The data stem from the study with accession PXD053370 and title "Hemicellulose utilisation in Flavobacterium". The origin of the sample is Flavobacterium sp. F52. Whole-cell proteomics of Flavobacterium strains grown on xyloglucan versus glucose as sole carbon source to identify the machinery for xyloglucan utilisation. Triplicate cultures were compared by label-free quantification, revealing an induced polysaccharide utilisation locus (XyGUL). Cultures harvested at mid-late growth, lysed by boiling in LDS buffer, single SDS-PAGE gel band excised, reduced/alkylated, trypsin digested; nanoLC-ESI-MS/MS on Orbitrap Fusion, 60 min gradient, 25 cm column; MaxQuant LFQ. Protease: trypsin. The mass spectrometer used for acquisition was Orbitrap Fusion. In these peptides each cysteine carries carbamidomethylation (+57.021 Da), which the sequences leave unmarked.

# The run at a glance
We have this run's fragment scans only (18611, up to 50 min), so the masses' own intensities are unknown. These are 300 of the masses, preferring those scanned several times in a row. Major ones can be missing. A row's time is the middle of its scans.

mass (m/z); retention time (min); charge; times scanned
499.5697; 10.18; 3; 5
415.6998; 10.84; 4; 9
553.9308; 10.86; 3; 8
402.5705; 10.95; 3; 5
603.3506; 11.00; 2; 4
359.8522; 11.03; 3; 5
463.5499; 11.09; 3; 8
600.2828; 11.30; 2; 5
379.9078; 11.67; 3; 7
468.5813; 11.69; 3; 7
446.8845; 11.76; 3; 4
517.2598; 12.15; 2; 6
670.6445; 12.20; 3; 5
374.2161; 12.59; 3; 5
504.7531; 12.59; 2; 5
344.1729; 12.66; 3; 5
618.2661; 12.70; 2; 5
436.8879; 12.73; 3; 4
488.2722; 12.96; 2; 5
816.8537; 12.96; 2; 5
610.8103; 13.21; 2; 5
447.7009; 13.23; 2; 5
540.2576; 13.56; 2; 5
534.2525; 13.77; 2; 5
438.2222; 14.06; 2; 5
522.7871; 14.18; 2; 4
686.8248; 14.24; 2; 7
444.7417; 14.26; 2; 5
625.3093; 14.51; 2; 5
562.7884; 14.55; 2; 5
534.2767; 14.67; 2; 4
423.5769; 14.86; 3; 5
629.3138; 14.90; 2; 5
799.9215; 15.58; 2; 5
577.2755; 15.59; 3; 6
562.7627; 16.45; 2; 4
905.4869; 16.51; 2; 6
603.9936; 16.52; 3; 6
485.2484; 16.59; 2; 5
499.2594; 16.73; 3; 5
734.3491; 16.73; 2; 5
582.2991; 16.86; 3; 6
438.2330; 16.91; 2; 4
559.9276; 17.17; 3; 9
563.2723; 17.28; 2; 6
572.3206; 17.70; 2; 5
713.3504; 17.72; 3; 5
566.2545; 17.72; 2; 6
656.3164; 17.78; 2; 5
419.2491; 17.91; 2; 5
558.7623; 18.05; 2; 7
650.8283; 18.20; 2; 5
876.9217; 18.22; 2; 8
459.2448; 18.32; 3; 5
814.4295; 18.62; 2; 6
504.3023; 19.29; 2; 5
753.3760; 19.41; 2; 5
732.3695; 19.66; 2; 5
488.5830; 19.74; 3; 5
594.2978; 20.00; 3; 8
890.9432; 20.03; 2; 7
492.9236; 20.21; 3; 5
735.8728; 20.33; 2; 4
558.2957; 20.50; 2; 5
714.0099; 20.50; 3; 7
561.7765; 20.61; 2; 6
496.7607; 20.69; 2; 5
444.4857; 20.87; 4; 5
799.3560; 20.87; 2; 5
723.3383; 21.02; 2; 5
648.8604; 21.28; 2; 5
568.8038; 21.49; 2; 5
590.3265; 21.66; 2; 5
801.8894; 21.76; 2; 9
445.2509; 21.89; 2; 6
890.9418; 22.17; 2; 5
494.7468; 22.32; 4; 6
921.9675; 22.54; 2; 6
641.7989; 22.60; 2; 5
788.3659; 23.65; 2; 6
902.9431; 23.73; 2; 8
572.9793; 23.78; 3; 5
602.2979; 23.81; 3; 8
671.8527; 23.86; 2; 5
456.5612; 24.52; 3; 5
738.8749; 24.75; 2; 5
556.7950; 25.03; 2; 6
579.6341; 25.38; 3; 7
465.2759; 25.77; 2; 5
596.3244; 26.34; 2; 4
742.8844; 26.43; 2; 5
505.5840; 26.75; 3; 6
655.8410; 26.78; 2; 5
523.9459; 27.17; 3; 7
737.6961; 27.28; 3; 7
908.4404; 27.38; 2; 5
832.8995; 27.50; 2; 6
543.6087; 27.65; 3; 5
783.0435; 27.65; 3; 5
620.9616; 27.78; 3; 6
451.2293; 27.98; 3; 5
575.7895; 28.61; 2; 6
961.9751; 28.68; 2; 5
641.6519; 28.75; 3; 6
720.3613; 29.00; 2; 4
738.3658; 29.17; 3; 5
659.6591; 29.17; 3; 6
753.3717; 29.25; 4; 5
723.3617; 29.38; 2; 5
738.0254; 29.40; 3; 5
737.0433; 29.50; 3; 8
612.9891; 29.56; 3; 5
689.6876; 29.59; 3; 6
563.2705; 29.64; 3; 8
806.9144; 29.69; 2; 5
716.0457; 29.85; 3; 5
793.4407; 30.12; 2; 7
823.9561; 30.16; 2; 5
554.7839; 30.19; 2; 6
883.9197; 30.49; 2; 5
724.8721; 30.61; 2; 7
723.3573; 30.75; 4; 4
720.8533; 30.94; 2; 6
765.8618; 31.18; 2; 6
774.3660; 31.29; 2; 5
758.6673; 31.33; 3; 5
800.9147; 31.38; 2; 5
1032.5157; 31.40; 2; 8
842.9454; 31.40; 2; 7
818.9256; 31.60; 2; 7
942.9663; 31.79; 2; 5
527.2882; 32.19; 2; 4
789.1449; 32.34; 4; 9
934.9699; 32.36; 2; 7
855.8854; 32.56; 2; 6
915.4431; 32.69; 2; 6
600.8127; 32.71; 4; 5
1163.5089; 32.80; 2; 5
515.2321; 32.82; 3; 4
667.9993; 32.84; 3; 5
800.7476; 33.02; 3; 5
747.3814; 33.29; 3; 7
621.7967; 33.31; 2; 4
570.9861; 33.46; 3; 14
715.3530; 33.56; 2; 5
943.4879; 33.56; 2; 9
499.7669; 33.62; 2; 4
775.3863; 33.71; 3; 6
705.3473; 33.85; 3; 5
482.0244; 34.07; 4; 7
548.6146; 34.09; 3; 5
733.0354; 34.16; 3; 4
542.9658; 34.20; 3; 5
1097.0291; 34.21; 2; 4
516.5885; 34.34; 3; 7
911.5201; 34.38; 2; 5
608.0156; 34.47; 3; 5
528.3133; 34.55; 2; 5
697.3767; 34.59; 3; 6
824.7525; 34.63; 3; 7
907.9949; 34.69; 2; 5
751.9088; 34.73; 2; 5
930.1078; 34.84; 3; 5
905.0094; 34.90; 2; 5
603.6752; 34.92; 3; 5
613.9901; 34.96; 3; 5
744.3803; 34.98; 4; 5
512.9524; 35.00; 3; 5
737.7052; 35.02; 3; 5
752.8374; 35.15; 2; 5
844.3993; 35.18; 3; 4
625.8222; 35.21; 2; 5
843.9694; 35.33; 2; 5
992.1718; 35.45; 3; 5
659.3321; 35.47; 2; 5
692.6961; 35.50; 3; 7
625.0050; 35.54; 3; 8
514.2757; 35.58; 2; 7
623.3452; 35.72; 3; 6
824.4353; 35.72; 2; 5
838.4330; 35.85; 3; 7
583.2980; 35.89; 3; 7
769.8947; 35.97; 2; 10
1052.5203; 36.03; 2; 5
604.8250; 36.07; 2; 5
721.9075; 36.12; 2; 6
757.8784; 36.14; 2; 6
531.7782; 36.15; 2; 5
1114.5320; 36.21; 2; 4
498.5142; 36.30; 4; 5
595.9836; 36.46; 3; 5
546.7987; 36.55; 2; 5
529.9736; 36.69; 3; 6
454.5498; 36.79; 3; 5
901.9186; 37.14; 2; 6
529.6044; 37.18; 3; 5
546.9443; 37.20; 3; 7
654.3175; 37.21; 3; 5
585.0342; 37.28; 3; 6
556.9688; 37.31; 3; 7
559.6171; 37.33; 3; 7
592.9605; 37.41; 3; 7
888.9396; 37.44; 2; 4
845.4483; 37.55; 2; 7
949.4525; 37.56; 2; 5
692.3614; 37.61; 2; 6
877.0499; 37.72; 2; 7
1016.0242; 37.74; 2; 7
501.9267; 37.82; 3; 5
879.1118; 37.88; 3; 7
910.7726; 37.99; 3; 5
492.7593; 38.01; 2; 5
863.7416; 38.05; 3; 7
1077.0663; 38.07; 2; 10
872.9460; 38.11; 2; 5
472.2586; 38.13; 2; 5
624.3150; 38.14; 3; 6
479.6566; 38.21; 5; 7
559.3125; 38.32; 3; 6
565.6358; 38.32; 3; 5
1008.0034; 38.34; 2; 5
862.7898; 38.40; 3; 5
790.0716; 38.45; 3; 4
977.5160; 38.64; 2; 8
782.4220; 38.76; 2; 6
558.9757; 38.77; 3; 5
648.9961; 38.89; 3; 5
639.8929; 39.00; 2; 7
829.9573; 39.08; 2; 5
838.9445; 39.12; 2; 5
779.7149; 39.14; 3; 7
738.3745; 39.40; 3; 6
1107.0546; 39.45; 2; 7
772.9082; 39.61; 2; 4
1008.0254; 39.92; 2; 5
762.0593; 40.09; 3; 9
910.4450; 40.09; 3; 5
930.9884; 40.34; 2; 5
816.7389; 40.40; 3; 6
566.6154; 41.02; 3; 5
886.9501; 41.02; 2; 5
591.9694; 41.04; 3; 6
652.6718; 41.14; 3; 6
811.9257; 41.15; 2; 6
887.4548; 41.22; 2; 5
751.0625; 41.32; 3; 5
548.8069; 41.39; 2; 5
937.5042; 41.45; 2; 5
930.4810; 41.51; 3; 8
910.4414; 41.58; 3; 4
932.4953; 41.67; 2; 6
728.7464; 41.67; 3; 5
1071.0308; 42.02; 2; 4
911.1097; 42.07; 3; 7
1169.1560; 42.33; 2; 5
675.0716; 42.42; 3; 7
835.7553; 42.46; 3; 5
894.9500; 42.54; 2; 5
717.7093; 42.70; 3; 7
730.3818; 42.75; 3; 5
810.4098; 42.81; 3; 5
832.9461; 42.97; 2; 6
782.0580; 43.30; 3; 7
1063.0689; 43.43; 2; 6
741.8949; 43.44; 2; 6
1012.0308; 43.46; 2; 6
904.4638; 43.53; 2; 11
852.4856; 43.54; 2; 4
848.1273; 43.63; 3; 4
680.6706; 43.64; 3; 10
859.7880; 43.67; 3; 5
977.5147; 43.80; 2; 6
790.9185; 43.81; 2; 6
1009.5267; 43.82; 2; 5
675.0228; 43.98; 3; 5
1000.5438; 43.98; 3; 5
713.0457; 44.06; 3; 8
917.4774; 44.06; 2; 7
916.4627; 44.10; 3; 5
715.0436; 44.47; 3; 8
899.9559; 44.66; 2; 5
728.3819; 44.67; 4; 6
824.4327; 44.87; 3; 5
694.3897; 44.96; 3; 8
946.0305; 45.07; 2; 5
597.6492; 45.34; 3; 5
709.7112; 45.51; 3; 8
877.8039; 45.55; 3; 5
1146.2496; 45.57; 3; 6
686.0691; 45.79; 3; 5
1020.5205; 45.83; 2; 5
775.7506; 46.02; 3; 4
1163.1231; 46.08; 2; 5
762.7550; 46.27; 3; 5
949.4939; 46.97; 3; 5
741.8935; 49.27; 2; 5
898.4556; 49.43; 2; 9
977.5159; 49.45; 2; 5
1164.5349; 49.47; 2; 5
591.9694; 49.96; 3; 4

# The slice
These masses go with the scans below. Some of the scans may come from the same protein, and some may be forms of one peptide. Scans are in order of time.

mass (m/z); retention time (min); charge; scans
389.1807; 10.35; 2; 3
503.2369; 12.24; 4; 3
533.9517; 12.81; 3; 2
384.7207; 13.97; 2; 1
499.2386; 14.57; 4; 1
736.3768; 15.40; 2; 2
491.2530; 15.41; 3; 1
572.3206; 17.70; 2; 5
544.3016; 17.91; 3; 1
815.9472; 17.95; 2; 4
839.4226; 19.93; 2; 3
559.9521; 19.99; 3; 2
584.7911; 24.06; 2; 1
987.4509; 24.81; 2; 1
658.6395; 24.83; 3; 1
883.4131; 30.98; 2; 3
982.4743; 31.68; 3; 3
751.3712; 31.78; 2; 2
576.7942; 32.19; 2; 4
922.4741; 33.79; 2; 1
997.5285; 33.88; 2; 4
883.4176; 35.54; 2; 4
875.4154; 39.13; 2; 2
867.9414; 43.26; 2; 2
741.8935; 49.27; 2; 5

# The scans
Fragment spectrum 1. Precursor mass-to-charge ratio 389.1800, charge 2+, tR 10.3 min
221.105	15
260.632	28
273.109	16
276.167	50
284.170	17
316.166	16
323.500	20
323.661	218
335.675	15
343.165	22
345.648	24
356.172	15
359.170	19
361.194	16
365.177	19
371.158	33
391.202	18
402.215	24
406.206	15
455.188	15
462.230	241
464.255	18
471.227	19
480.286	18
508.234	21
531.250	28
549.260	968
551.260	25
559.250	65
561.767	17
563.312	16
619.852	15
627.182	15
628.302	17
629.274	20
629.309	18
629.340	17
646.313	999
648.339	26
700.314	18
Annotated peaks: y2 at 276.167; y6++ at 323.661; internal PSGE at 371.158; y4 at 462.230; y5-H2O at 531.250; y5 at 549.260; y6-H2O at 628.302; y6 at 646.313
Best match: MPSGETR (0.99)

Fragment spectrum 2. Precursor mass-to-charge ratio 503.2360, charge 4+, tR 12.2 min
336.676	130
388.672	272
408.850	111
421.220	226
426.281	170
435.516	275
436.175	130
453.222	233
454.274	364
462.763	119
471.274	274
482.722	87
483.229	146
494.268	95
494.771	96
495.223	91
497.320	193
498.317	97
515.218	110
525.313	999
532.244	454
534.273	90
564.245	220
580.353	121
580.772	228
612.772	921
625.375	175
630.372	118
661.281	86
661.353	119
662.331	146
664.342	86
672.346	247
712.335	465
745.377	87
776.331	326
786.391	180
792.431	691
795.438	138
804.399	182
Annotated peaks: b6++ at 336.676; y8++ at 388.672; y12+++ at 408.850; a4 at 426.281; b4 at 454.274; a5 at 497.320; y6-NH3 at 515.218; b5 at 525.313; y6 at 532.244; y11++ at 564.245; y12-CH4SO++ at 580.772; y12++ at 612.772; b6 at 672.346; y8-CH4SO at 712.335; y8 at 776.331; b7 at 786.391
Best match: TRPVAM(ox)NPVDHPM(ox)GGGEGR (0.90)

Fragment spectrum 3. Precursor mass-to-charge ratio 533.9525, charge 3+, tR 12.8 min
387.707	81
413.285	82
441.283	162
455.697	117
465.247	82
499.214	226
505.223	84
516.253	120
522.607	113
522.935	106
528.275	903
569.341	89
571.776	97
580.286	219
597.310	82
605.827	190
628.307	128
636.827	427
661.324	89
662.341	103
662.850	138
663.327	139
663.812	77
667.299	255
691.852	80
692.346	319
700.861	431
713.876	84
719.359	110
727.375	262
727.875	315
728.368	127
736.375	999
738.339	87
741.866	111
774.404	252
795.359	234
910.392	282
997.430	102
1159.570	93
Annotated peaks: y6++ at 387.707; a4 at 413.285; b4 at 441.283; y4 at 505.223; y8++ at 516.253; parent-NH3+++ at 528.275; b5 at 569.341; y9-NH3++ at 571.776; y9++ at 580.286; b10-NH3++ at 597.310; b10++ at 605.827; y10-NH3++ at 628.307; y10++ at 636.827; y5 at 661.324; b11++ at 662.850; y11-H2O++ at 691.852; y11-NH3++ at 692.346; y11++ at 700.861; b12++ at 727.375; b12++ isotope at 727.875; y12++ at 736.375; y6 at 774.404; y9 at 1159.570
Best match: KAQIQQEIRDNEK (0.99)

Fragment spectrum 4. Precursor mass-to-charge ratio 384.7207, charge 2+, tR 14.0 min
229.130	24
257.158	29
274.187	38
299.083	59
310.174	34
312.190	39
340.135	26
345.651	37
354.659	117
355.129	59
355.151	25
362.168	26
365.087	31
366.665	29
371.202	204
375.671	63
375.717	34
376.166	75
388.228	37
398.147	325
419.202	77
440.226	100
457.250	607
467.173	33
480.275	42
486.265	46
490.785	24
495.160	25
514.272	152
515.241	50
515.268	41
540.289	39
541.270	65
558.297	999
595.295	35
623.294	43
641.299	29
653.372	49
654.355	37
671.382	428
Annotated peaks: y4++ at 229.130; b3 at 312.190; parent-H2O++ at 375.717; y4-NH3 at 440.226; y4 at 457.250; y5-H2O at 540.289; y5-NH3 at 541.270; y5 at 558.297; y6-H2O at 653.372; y6-NH3 at 654.355; y6 at 671.382
Best match: PITPGQR (0.90)

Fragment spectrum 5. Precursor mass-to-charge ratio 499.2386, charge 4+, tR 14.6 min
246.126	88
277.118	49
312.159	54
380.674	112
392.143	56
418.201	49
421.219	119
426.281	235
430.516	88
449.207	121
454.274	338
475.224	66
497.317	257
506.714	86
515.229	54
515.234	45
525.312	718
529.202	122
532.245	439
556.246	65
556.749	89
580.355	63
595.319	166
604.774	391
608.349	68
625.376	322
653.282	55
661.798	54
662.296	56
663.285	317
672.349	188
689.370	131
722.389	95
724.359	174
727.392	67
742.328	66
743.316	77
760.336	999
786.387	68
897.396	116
Compared with scan 2, the neutral mass is about 15.99 Da lighter. Recurring here: scan 2's b4, b5, b6, b7 and y6. Shifted by that mass, divided by the ion's charge: scan 2's y8 to 760.336, y8++ to 380.674, y11++ to 556.246, y12++ to 604.774.
Annotated peaks: y8++ at 380.674; y4 at 418.201; a4 at 426.281; y9++ at 449.207; b4 at 454.274; y5 at 475.224; a5 at 497.317; y10++ at 506.714; b5 at 525.312; internal PMGGGE at 529.202; y6 at 532.245; y11++ at 556.246; y11++ isotope at 556.749; y12++ at 604.774; b6-CH4SO at 608.349; y13-NH3++ at 653.282; y13++ at 661.798; y13++ isotope at 662.296; y7 at 663.285; b6 at 672.349; b7-CH4SO at 722.389; y8-H2O at 742.328; y8-NH3 at 743.316; y8 at 760.336; b7 at 786.387; y9 at 897.396
Best match: TRPVAM(ox)NPVDHPMGGGEGR (0.99)

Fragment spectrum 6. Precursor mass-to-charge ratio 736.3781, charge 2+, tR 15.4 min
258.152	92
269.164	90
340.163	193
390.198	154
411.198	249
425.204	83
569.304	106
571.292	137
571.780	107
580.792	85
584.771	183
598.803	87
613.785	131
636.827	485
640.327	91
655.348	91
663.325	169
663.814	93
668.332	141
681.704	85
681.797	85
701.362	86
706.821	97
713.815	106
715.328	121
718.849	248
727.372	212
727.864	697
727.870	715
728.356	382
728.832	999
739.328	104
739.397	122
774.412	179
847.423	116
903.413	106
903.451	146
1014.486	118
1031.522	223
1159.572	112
Against scan 3, the neutral mass is about 128.09 Da lighter. The peaks in common include that scan's y6, y9 and y10++. Shifted by that mass, divided by the ion's charge: scan 3's b11++ to 598.803 (b10++ here), b12++ to 663.325 (b11++ here).
Annotated peaks: y3 at 390.198; b5 at 569.304; y9-NH3++ at 571.780; b10++ at 598.803; y10++ at 636.827; b11++ at 663.325; parent-H2O++ at 727.372; parent-NH3++ at 727.864; y6 at 774.412; y7 at 903.451; y8-NH3 at 1014.486; y9 at 1159.572
Best match: AQIQQEIRDNEK (0.99)

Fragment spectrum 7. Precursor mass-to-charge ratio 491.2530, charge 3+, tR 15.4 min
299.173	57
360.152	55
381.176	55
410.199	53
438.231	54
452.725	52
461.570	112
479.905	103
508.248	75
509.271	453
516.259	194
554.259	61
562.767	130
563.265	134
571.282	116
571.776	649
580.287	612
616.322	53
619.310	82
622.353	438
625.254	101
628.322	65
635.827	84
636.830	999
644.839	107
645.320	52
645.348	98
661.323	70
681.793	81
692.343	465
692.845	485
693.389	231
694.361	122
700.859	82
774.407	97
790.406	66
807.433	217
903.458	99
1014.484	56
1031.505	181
The same neutral mass as scan 6, in a different charge state and at about the same time. Recurring here: that scan's y6, y7 and y10++.
Annotated peaks: y8++ at 516.259; y9-H2O++ at 571.282; y9-NH3++ at 571.776; y9++ at 580.287; y10-NH3++ at 628.322; y10++ at 636.830; y5 at 661.323; y11-NH3++ at 692.343; y11-NH3++ isotope at 692.845; y11++ at 700.859; y6 at 774.407; y7 at 903.458; y8-NH3 at 1014.484; y8 at 1031.505
Best match: AQIQQEIRDNEK (0.99)

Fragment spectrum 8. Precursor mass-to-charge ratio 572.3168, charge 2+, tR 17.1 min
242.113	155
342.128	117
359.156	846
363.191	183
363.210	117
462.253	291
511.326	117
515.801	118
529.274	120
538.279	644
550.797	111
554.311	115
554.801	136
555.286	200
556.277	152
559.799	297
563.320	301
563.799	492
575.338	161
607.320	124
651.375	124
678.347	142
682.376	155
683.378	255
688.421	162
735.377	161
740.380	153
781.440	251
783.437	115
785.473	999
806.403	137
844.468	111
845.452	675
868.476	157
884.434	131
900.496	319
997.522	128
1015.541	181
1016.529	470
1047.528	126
Annotated peaks: b3-NH3 at 342.128; b3 at 359.156; y3 at 363.191; y4 at 462.253; parent-H2O++ at 563.320; parent-NH3++ at 563.799; y5 at 575.338; b6 at 682.376; y6 at 688.421; b7 at 781.440; y7 at 785.473; b8 at 868.476; y8 at 900.496; b9 at 997.522; y9 at 1015.541
Best match: KDDPILVSEK (0.99)

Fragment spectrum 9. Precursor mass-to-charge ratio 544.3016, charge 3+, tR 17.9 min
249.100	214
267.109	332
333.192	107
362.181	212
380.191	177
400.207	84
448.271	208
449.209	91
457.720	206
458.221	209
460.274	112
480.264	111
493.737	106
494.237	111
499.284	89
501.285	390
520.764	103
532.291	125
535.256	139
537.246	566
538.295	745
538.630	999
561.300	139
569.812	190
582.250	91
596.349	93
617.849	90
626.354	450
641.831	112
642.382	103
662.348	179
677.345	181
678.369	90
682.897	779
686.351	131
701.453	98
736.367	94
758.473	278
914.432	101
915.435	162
Annotated peaks: b2-H2O at 249.100; b2 at 267.109; b3-H2O at 362.181; b3 at 380.191; y8++ at 448.271; y4 at 460.274; internal LQDH at 494.237; y13+++ at 501.285; b9-H2O++ at 520.764; parent-H2O+++ at 538.295; parent-NH3+++ at 538.630; y10-NH3++ at 561.300; y10++ at 569.812; y11++ at 626.354; b11-H2O++ at 641.831; b12-H2O++ at 677.345; y12++ at 682.897; b12++ at 686.351; y6 at 701.453; y7 at 758.473
Best match: EHLLQDHGKLEAIK (0.99)

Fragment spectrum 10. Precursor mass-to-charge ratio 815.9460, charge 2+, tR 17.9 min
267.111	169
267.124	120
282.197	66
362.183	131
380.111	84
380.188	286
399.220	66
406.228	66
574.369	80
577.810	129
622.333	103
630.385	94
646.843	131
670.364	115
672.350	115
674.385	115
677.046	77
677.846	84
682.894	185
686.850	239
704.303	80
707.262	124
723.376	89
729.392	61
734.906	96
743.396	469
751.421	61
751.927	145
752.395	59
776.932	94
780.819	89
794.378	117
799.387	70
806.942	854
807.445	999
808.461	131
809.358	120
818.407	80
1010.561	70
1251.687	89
The same neutral mass as scan 9, at another charge and at about the same time. Recurring here: scan 9's b2, b3 and y12++.
Annotated peaks: b2 at 267.111; b3-H2O at 362.183; b3 at 380.188; b10-NH3++ at 577.810; y12-NH3++ at 674.385; b12-NH3++ at 677.846; y12++ at 682.894; y13++ at 751.421; parent-H2O++ at 806.942; parent-NH3++ at 807.445; y9 at 1010.561; y11 at 1251.687
Best match: EHLLQDHGKLEAIK (0.90)

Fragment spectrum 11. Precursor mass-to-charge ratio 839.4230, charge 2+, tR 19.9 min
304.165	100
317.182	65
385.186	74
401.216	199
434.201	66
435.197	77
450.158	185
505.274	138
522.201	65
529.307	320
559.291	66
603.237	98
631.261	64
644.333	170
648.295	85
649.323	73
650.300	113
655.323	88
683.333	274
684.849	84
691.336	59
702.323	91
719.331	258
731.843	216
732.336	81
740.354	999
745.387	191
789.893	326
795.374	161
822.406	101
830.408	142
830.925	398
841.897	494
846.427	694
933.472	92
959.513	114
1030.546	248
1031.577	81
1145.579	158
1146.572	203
Annotated peaks: y2 at 304.165; y3 at 401.216; internal VNGY at 434.201; internal NGYD at 450.158; y4 at 529.307; b6-NH3 at 631.261; y5 at 644.333; b6 at 648.295; y12++ at 683.333; a7 at 691.336; b7 at 719.331; y13-NH3++ at 731.843; y13++ at 740.354; y6 at 745.387; y14++ at 789.893; parent-H2O++ at 830.408; y7 at 846.427; b9 at 933.472; y8 at 959.513; y9 at 1030.546; y10 at 1145.579
Best match: VVNGYDAITTDKPER (0.99)

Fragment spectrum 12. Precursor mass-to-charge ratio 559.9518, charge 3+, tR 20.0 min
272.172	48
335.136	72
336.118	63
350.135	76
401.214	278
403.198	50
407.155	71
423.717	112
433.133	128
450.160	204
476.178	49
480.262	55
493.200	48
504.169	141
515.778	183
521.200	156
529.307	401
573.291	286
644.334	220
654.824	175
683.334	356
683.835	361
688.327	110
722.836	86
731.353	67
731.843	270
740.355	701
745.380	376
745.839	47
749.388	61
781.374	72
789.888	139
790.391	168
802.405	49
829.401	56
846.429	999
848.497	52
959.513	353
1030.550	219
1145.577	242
The same neutral mass as scan 11, in a different charge state and at about the same time. Recurring here: scan 11's y6, y7, y8, y9, y10, y12++, y13++ and y14++.
Annotated peaks: internal NGY at 335.136; internal GYD at 336.118; internal YDA at 350.135; y3 at 401.214; internal GYDA at 407.155; y7++ at 423.717; internal NGYD at 450.160; y8++ at 480.262; y9++ at 515.778; y4 at 529.307; y10++ at 573.291; y5 at 644.334; y11++ at 654.824; y12++ at 683.334; y12++ isotope at 683.835; y13-H2O++ at 731.353; y13-NH3++ at 731.843; y13++ at 740.355; y6 at 745.380; y14-NH3++ at 781.374; y14++ at 789.888; y14++ isotope at 790.391; y7-NH3 at 829.401; y7 at 846.429; y8 at 959.513; y9 at 1030.550; y10 at 1145.577
Best match: VVNGYDAITTDKPER (0.99)

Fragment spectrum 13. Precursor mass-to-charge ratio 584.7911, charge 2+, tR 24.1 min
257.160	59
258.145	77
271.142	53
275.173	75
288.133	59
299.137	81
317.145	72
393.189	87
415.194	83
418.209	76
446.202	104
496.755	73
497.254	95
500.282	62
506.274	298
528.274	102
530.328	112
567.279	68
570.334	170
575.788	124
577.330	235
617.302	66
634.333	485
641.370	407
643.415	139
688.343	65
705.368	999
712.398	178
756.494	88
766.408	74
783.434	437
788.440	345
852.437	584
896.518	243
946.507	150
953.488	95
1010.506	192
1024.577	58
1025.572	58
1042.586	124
Annotated peaks: b4-H2O at 299.137; b4 at 317.145; y3 at 393.189; y7-NH3++ at 418.209; b5-H2O at 446.202; y9-H2O++ at 496.755; y4 at 506.274; y5-CH4SO at 570.334; parent-H2O++ at 575.788; y5-NH3 at 617.302; y5 at 634.333; y6-CH4SO at 641.370; y6-NH3 at 688.343; y6 at 705.368; y7-CH4SO at 788.440; y7 at 852.437; y9-CH4SO at 946.507; y8 at 953.488; y9 at 1010.506
Best match: SAGTFAQLM(ox)AR (0.99)

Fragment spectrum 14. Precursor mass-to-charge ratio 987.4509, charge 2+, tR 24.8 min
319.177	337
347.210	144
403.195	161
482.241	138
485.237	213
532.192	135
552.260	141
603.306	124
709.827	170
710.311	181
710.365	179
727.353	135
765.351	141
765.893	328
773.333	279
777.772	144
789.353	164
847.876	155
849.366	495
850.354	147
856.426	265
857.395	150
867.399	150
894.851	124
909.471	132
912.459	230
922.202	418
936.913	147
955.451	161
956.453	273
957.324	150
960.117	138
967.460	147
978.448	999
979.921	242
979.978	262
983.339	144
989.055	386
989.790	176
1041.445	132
Annotated peaks: y3 at 319.177; y4 at 482.241; y15++ at 773.333; y8 at 856.426; parent-H2O++ at 978.448
Best match: VTLDAGHGDHDFGAVYSGR (0.60) / something unlisted (0.40)

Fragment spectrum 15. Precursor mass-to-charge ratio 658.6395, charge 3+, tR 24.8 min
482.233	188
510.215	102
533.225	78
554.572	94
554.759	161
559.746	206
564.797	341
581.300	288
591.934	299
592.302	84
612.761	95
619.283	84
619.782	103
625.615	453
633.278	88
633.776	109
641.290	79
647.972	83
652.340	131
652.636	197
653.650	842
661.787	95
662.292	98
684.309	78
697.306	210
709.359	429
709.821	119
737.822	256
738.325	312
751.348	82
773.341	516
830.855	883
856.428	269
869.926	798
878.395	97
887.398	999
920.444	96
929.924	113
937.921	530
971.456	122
Annotated peaks: y4 at 482.233; y10++ at 554.759; b11++ at 559.746; y5 at 581.300; y17+++ at 591.934; y18+++ at 625.615; b12++ at 633.278; b12++ isotope at 633.776; y6 at 652.340; parent-H2O+++ at 652.636; b13++ at 661.787; b13++ isotope at 662.292; b14++ at 697.306; y7 at 709.359; y14++ at 737.822; y14++ isotope at 738.325; y15++ at 773.341; y16++ at 830.855; y8 at 856.428; y17-H2O++ at 878.395; y17++ at 887.398; y18++ at 937.921; y9 at 971.456
Best match: VTLDAGHGDHDFGAVYSGR (0.99)

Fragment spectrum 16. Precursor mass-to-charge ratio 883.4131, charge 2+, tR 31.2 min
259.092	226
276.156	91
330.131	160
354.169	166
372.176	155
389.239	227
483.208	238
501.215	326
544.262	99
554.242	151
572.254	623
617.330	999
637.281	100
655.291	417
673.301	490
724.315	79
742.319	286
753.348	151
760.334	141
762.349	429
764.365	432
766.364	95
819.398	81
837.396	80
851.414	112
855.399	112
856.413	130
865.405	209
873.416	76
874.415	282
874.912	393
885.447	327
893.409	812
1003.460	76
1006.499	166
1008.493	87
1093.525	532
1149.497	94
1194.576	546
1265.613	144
Annotated peaks: internal EE at 259.092; y2 at 276.156; internal EEA at 330.131; b3-H2O at 354.169; b3 at 372.176; y3 at 389.239; b4-H2O at 483.208; b4 at 501.215; a5 at 544.262; b5-H2O at 554.242; b5 at 572.254; y5 at 617.330; b6-H2O at 655.291; b6 at 673.301; b7-H2O at 742.319; y13-H2O++ at 753.348; b7 at 760.334; y13++ at 762.349; y6 at 764.365; parent-CH4SO++ at 851.414; b8-H2O at 855.399; b8 at 873.416; parent-H2O++ at 874.415; parent-H2O++ isotope at 874.912; y7 at 893.409; y8 at 1006.499; y9 at 1093.525; b10 at 1149.497; y10 at 1194.576; y11 at 1265.613
Best match: EIEEATSLEM(ox)PMLEK (0.99)

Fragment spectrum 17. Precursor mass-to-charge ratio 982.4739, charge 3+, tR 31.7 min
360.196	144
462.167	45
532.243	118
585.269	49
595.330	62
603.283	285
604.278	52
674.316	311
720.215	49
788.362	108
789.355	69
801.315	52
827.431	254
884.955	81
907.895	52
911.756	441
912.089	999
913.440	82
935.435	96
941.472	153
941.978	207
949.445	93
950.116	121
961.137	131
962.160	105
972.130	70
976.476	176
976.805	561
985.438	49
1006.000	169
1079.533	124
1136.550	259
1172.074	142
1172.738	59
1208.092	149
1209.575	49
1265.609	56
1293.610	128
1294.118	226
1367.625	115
Annotated peaks: b6-H2O at 585.269; b6 at 603.283; b7 at 674.316; b8 at 788.362; y15++ at 827.431; y26+++ at 911.756; y26+++ isotope at 912.089; b9 at 935.435; y18++ at 941.472; y18++ isotope at 941.978; parent-H2O+++ at 976.476; parent-NH3+++ at 976.805; y19++ at 1006.000; y20++ at 1079.533; y21++ at 1136.550; y22++ at 1172.074
Best match: VIMGDSANFEGGNPETGHPINTLGQVYK (0.60) / something unlisted (0.40)

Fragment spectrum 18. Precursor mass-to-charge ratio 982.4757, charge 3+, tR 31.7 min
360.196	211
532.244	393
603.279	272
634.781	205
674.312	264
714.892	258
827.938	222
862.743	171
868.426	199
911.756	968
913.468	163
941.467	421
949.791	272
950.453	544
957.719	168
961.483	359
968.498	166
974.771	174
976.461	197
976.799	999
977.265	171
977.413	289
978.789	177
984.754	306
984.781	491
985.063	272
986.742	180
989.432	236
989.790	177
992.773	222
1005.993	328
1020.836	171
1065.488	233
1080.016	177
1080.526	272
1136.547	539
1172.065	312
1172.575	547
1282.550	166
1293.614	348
Annotated peaks: b6 at 603.279; b7 at 674.312; y26+++ at 911.756; y18++ at 941.467; parent-H2O+++ at 976.461; parent-NH3+++ at 976.799; y19++ at 1005.993; y21++ at 1136.547; y22++ at 1172.065; y22++ isotope at 1172.575
Best match: VIMGDSANFEGGNPETGHPINTLGQVYK (0.60) / something unlisted (0.40)

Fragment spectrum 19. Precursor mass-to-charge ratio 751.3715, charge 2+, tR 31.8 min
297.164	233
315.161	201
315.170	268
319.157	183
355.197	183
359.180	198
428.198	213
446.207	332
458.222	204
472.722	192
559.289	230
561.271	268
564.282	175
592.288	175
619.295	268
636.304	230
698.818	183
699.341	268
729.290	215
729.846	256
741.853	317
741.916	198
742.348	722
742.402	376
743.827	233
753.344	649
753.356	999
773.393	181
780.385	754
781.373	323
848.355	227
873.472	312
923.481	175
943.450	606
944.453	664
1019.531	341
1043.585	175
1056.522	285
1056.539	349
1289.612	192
Annotated peaks: b3 at 315.170; b4-H2O at 428.198; b4 at 446.207; b5 at 559.289; y10-NH3++ at 636.304; y6 at 780.385; y7 at 943.450; y7 isotope at 944.453; y8 at 1056.539
Best match: NVTMIYENNIYK (0.90)

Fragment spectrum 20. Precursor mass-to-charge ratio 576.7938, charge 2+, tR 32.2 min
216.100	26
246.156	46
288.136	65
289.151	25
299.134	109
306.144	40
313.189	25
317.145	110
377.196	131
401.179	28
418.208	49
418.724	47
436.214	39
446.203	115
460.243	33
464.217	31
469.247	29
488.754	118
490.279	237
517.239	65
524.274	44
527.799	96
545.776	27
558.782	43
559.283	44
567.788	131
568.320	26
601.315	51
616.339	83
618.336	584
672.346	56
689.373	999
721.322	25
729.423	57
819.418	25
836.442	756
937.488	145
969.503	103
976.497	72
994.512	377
Compared with scan 13, the neutral mass is about 15.99 Da lighter. Shared peaks include scan 13's b4. Shifted by that mass: scan 13's y3 to 377.196, y4 to 490.279, y5 to 618.336, y6 to 689.373, y7 to 836.442.
Annotated peaks: b3 at 216.100; y2 at 246.156; internal GTF-H2O at 288.136; a4 at 289.151; b4-H2O at 299.134; internal GTF at 306.144; internal AQL at 313.189; b4 at 317.145; y3 at 377.196; y7++ at 418.724; b5-H2O at 446.203; y8-H2O++ at 460.243; b5 at 464.217; y8++ at 469.247; y9-H2O++ at 488.754; y4 at 490.279; b6-H2O at 517.239; y10-H2O++ at 524.274; parent-H2O++ at 567.788; y5-NH3 at 601.315; y5 at 618.336; y6-NH3 at 672.346; y6 at 689.373; y7-NH3 at 819.418; y7 at 836.442; y8 at 937.488; y9-H2O at 976.497; y9 at 994.512
Best match: SAGTFAQLMAR (0.99)

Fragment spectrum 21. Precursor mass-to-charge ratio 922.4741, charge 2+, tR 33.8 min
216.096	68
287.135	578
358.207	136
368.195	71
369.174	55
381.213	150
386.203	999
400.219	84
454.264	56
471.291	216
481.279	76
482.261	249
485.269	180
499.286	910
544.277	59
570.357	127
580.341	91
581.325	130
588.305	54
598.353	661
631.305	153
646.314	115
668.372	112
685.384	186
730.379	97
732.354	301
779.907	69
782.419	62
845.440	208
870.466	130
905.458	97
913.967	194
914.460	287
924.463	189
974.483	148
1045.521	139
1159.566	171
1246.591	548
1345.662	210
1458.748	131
Annotated peaks: b2 at 216.096; b3 at 287.135; a4 at 358.207; b4-H2O at 368.195; b4-NH3 at 369.174; y3 at 381.213; b4 at 386.203; a5 at 471.291; b5-H2O at 481.279; b5-NH3 at 482.261; b5 at 499.286; y4 at 544.277; a6 at 570.357; b6-H2O at 580.341; b6-NH3 at 581.325; b6 at 598.353; y5 at 631.305; b7 at 685.384; y6 at 732.354; y7 at 845.440; b9 at 870.466; parent-NH3++ at 913.967; y8 at 974.483; y9 at 1045.521; y10 at 1159.566; y11 at 1246.591; y12 at 1345.662; y13 at 1458.748
Best match: TNAVIVSNAEITSYYAK (0.99)

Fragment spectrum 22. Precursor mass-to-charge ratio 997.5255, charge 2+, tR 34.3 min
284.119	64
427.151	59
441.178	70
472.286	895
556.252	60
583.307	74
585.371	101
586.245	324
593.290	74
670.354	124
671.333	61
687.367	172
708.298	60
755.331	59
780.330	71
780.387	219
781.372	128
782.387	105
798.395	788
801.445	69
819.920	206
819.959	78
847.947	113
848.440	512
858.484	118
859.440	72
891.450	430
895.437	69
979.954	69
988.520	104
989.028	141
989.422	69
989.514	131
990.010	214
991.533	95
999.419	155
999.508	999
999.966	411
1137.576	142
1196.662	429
Annotated peaks: y4 at 472.286; b6 at 583.307; y5 at 585.371; b8-H2O at 780.387; b8-NH3 at 781.372; b8 at 798.395; y16++ at 847.947; y17++ at 891.450; b9 at 895.437; parent-H2O++ at 988.520; parent-NH3++ at 989.028; b11 at 1137.576; y11 at 1196.662
Best match: LVSGPESQPEIGNTLPLSR (0.99)

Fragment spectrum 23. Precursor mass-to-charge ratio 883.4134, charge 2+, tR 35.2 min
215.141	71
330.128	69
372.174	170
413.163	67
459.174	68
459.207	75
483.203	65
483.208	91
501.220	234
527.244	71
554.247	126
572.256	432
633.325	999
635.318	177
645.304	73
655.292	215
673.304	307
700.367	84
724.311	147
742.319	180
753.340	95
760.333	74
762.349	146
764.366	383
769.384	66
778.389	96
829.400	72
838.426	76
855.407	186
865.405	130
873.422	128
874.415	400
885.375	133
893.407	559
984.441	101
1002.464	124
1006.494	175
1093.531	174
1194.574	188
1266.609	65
The same precursor as scan 16, but 4 min later. A modification may sit on another residue here, which would move the fragments between the two sites. The peaks in common include scan 16's b7, b8, y6, y7, y8, y9, y10 and y13++.
Annotated peaks: a2 at 215.141; internal EEA at 330.128; b3 at 372.174; b4-H2O at 483.208; b4 at 501.220; b5-H2O at 554.247; b5 at 572.256; y5 at 633.325; a6 at 645.304; b6-H2O at 655.292; b6 at 673.304; y6-CH4SO at 700.367; b7-H2O at 742.319; y13-H2O++ at 753.340; b7 at 760.333; y13++ at 762.349; y6 at 764.366; b8-H2O at 855.407; b8 at 873.422; parent-H2O++ at 874.415; y7 at 893.407; b9-H2O at 984.441; b9 at 1002.464; y8 at 1006.494; y9 at 1093.531; y10 at 1194.574
Best match: EIEEATSLEMPM(ox)LEK (0.99)

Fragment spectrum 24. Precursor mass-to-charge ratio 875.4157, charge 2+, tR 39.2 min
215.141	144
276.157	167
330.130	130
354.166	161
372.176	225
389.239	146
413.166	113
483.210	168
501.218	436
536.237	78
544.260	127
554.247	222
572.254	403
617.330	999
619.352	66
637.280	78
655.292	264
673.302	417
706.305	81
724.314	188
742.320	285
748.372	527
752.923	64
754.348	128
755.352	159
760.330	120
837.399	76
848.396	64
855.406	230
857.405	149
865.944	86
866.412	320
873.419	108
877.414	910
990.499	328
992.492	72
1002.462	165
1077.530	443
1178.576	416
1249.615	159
Compared with scan 16, the neutral mass is about 15.99 Da lighter. Recurring here: that scan's b4, b5, b6, b7, b8, y2, y3 and y5. Moved by the same mass: scan 16's y6 to 748.372, y7 to 877.414, y8 to 990.499, y9 to 1077.530, y10 to 1178.576.
Annotated peaks: a2 at 215.141; y2 at 276.157; internal EEA at 330.130; b3-H2O at 354.166; b3 at 372.176; y3 at 389.239; b4-H2O at 483.210; b4 at 501.218; a5 at 544.260; b5-H2O at 554.247; b5 at 572.254; y5 at 617.330; b6-H2O at 655.292; b6 at 673.302; b7-H2O at 742.320; y6 at 748.372; y13++ at 754.348; b7 at 760.330; b8-H2O at 855.406; parent-H2O++ at 866.412; b8 at 873.419; y7 at 877.414; y8 at 990.499; b9 at 1002.462; y9 at 1077.530; y10 at 1178.576; y11 at 1249.615
Best match: EIEEATSLEMPMLEK (0.99)

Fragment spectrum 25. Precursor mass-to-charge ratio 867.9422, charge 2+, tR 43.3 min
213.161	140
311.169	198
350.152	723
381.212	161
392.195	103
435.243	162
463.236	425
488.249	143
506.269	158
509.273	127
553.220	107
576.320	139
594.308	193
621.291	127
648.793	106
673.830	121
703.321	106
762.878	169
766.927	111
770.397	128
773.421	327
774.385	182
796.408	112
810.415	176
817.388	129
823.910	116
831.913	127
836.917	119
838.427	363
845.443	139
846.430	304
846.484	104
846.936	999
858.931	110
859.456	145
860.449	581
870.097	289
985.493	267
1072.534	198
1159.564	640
Annotated peaks: b3 at 350.152; y3 at 381.212; a4 at 435.243; b4 at 463.236; y4 at 509.273; b5 at 576.320; y14-NH3++ at 823.910; parent-H2O++ at 858.931; y8 at 985.493; y9 at 1072.534; y10 at 1159.564
Best match: AMFILSSESFLQAYK (0.99)

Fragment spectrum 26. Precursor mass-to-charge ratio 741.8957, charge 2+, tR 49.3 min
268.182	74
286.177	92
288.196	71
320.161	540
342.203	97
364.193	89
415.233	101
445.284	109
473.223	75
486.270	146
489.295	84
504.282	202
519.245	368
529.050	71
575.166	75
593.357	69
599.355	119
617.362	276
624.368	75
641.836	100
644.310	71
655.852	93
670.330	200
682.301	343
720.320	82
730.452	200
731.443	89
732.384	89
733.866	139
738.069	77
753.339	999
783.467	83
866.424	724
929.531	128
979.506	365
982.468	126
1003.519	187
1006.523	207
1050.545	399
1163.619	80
Annotated peaks: b3 at 320.161; b4-H2O at 415.233; b5-H2O at 486.270; b5 at 504.282; y5 at 519.245; b6-H2O at 599.355; b6 at 617.362; y12++ at 655.852; y6 at 682.301; b7 at 730.452; y7 at 753.339; b8-H2O at 783.467; y8 at 866.424; y9 at 979.506; y10 at 1050.545; y11 at 1163.619
Best match: TAFIALLAYADGEK (0.99)

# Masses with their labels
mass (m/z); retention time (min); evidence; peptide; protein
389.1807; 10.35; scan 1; MPSGETR; rplB
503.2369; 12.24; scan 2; TRPVAM(ox)NPVDHPM(ox)GGGEGR; rplB
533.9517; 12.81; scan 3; KAQIQQEIRDNEK; envC
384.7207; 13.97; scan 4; PITPGQR; rplB
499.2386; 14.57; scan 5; TRPVAM(ox)NPVDHPMGGGEGR; rplB
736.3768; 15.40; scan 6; AQIQQEIRDNEK; envC
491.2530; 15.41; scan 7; AQIQQEIRDNEK; envC
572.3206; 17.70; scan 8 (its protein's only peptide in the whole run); KDDPILVSEK; spmB (rests on one peptide)
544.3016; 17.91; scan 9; EHLLQDHGKLEAIK; -
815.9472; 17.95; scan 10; EHLLQDHGKLEAIK; -
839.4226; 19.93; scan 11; VVNGYDAITTDKPER; rplB
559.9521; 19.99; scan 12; VVNGYDAITTDKPER; rplB
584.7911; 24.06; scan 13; SAGTFAQLM(ox)AR; rplB
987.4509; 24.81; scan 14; VTLDAGHGDHDFGAVYSGR (uncertain); N-acetylmuramoyl-L-alanine amidase (A0ABY0LSR1), if the peptide is right
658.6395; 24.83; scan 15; VTLDAGHGDHDFGAVYSGR; N-acetylmuramoyl-L-alanine amidase (A0ABY0LSR1)
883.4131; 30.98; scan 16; EIEEATSLEM(ox)PMLEK; exbB
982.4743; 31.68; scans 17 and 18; VIMGDSANFEGGNPETGHPINTLGQVYK (uncertain); exbB, if the peptide is right
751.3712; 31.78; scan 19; NVTMIYENNIYK; N-acetylmuramoyl-L-alanine amidase (A0ABY0LSR1)
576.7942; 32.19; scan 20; SAGTFAQLMAR; rplB
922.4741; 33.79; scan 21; TNAVIVSNAEITSYYAK; -
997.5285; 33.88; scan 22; LVSGPESQPEIGNTLPLSR; rplB
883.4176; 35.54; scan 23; EIEEATSLEMPM(ox)LEK; exbB
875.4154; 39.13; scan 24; EIEEATSLEMPMLEK; exbB
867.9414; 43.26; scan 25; AMFILSSESFLQAYK; envC
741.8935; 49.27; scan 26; TAFIALLAYADGEK; rplB

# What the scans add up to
- Scans 1, 2, 4, 5, 11, 12, 13, 20, 22 and 26: 7 peptides of Large ribosomal subunit protein uL2 (rplB, A0AAC9D0A3, Flavobacterium anhuiense). These scans cover residues 8-14, 17-31, 88-101, 116-134, 157-167, 176-182 and 220-238 of its 274 residues.
- Scans 3, 6, 7 and 25: 3 peptides of Murein hydrolase activator EnvC (envC, A0AAC9CZG3, Flavobacterium anhuiense). These scans cover residues 31-43 and 125-139 of its 417 residues.
- Scans 15 and 19: 2 peptides of N-acetylmuramoyl-L-alanine amidase (SAMN02927916_2587, A0ABY0LSR1, Flavobacterium anhuiense). These scans cover residues 31-49 and 318-329 of its 374 residues. Scan 14 may belong here too.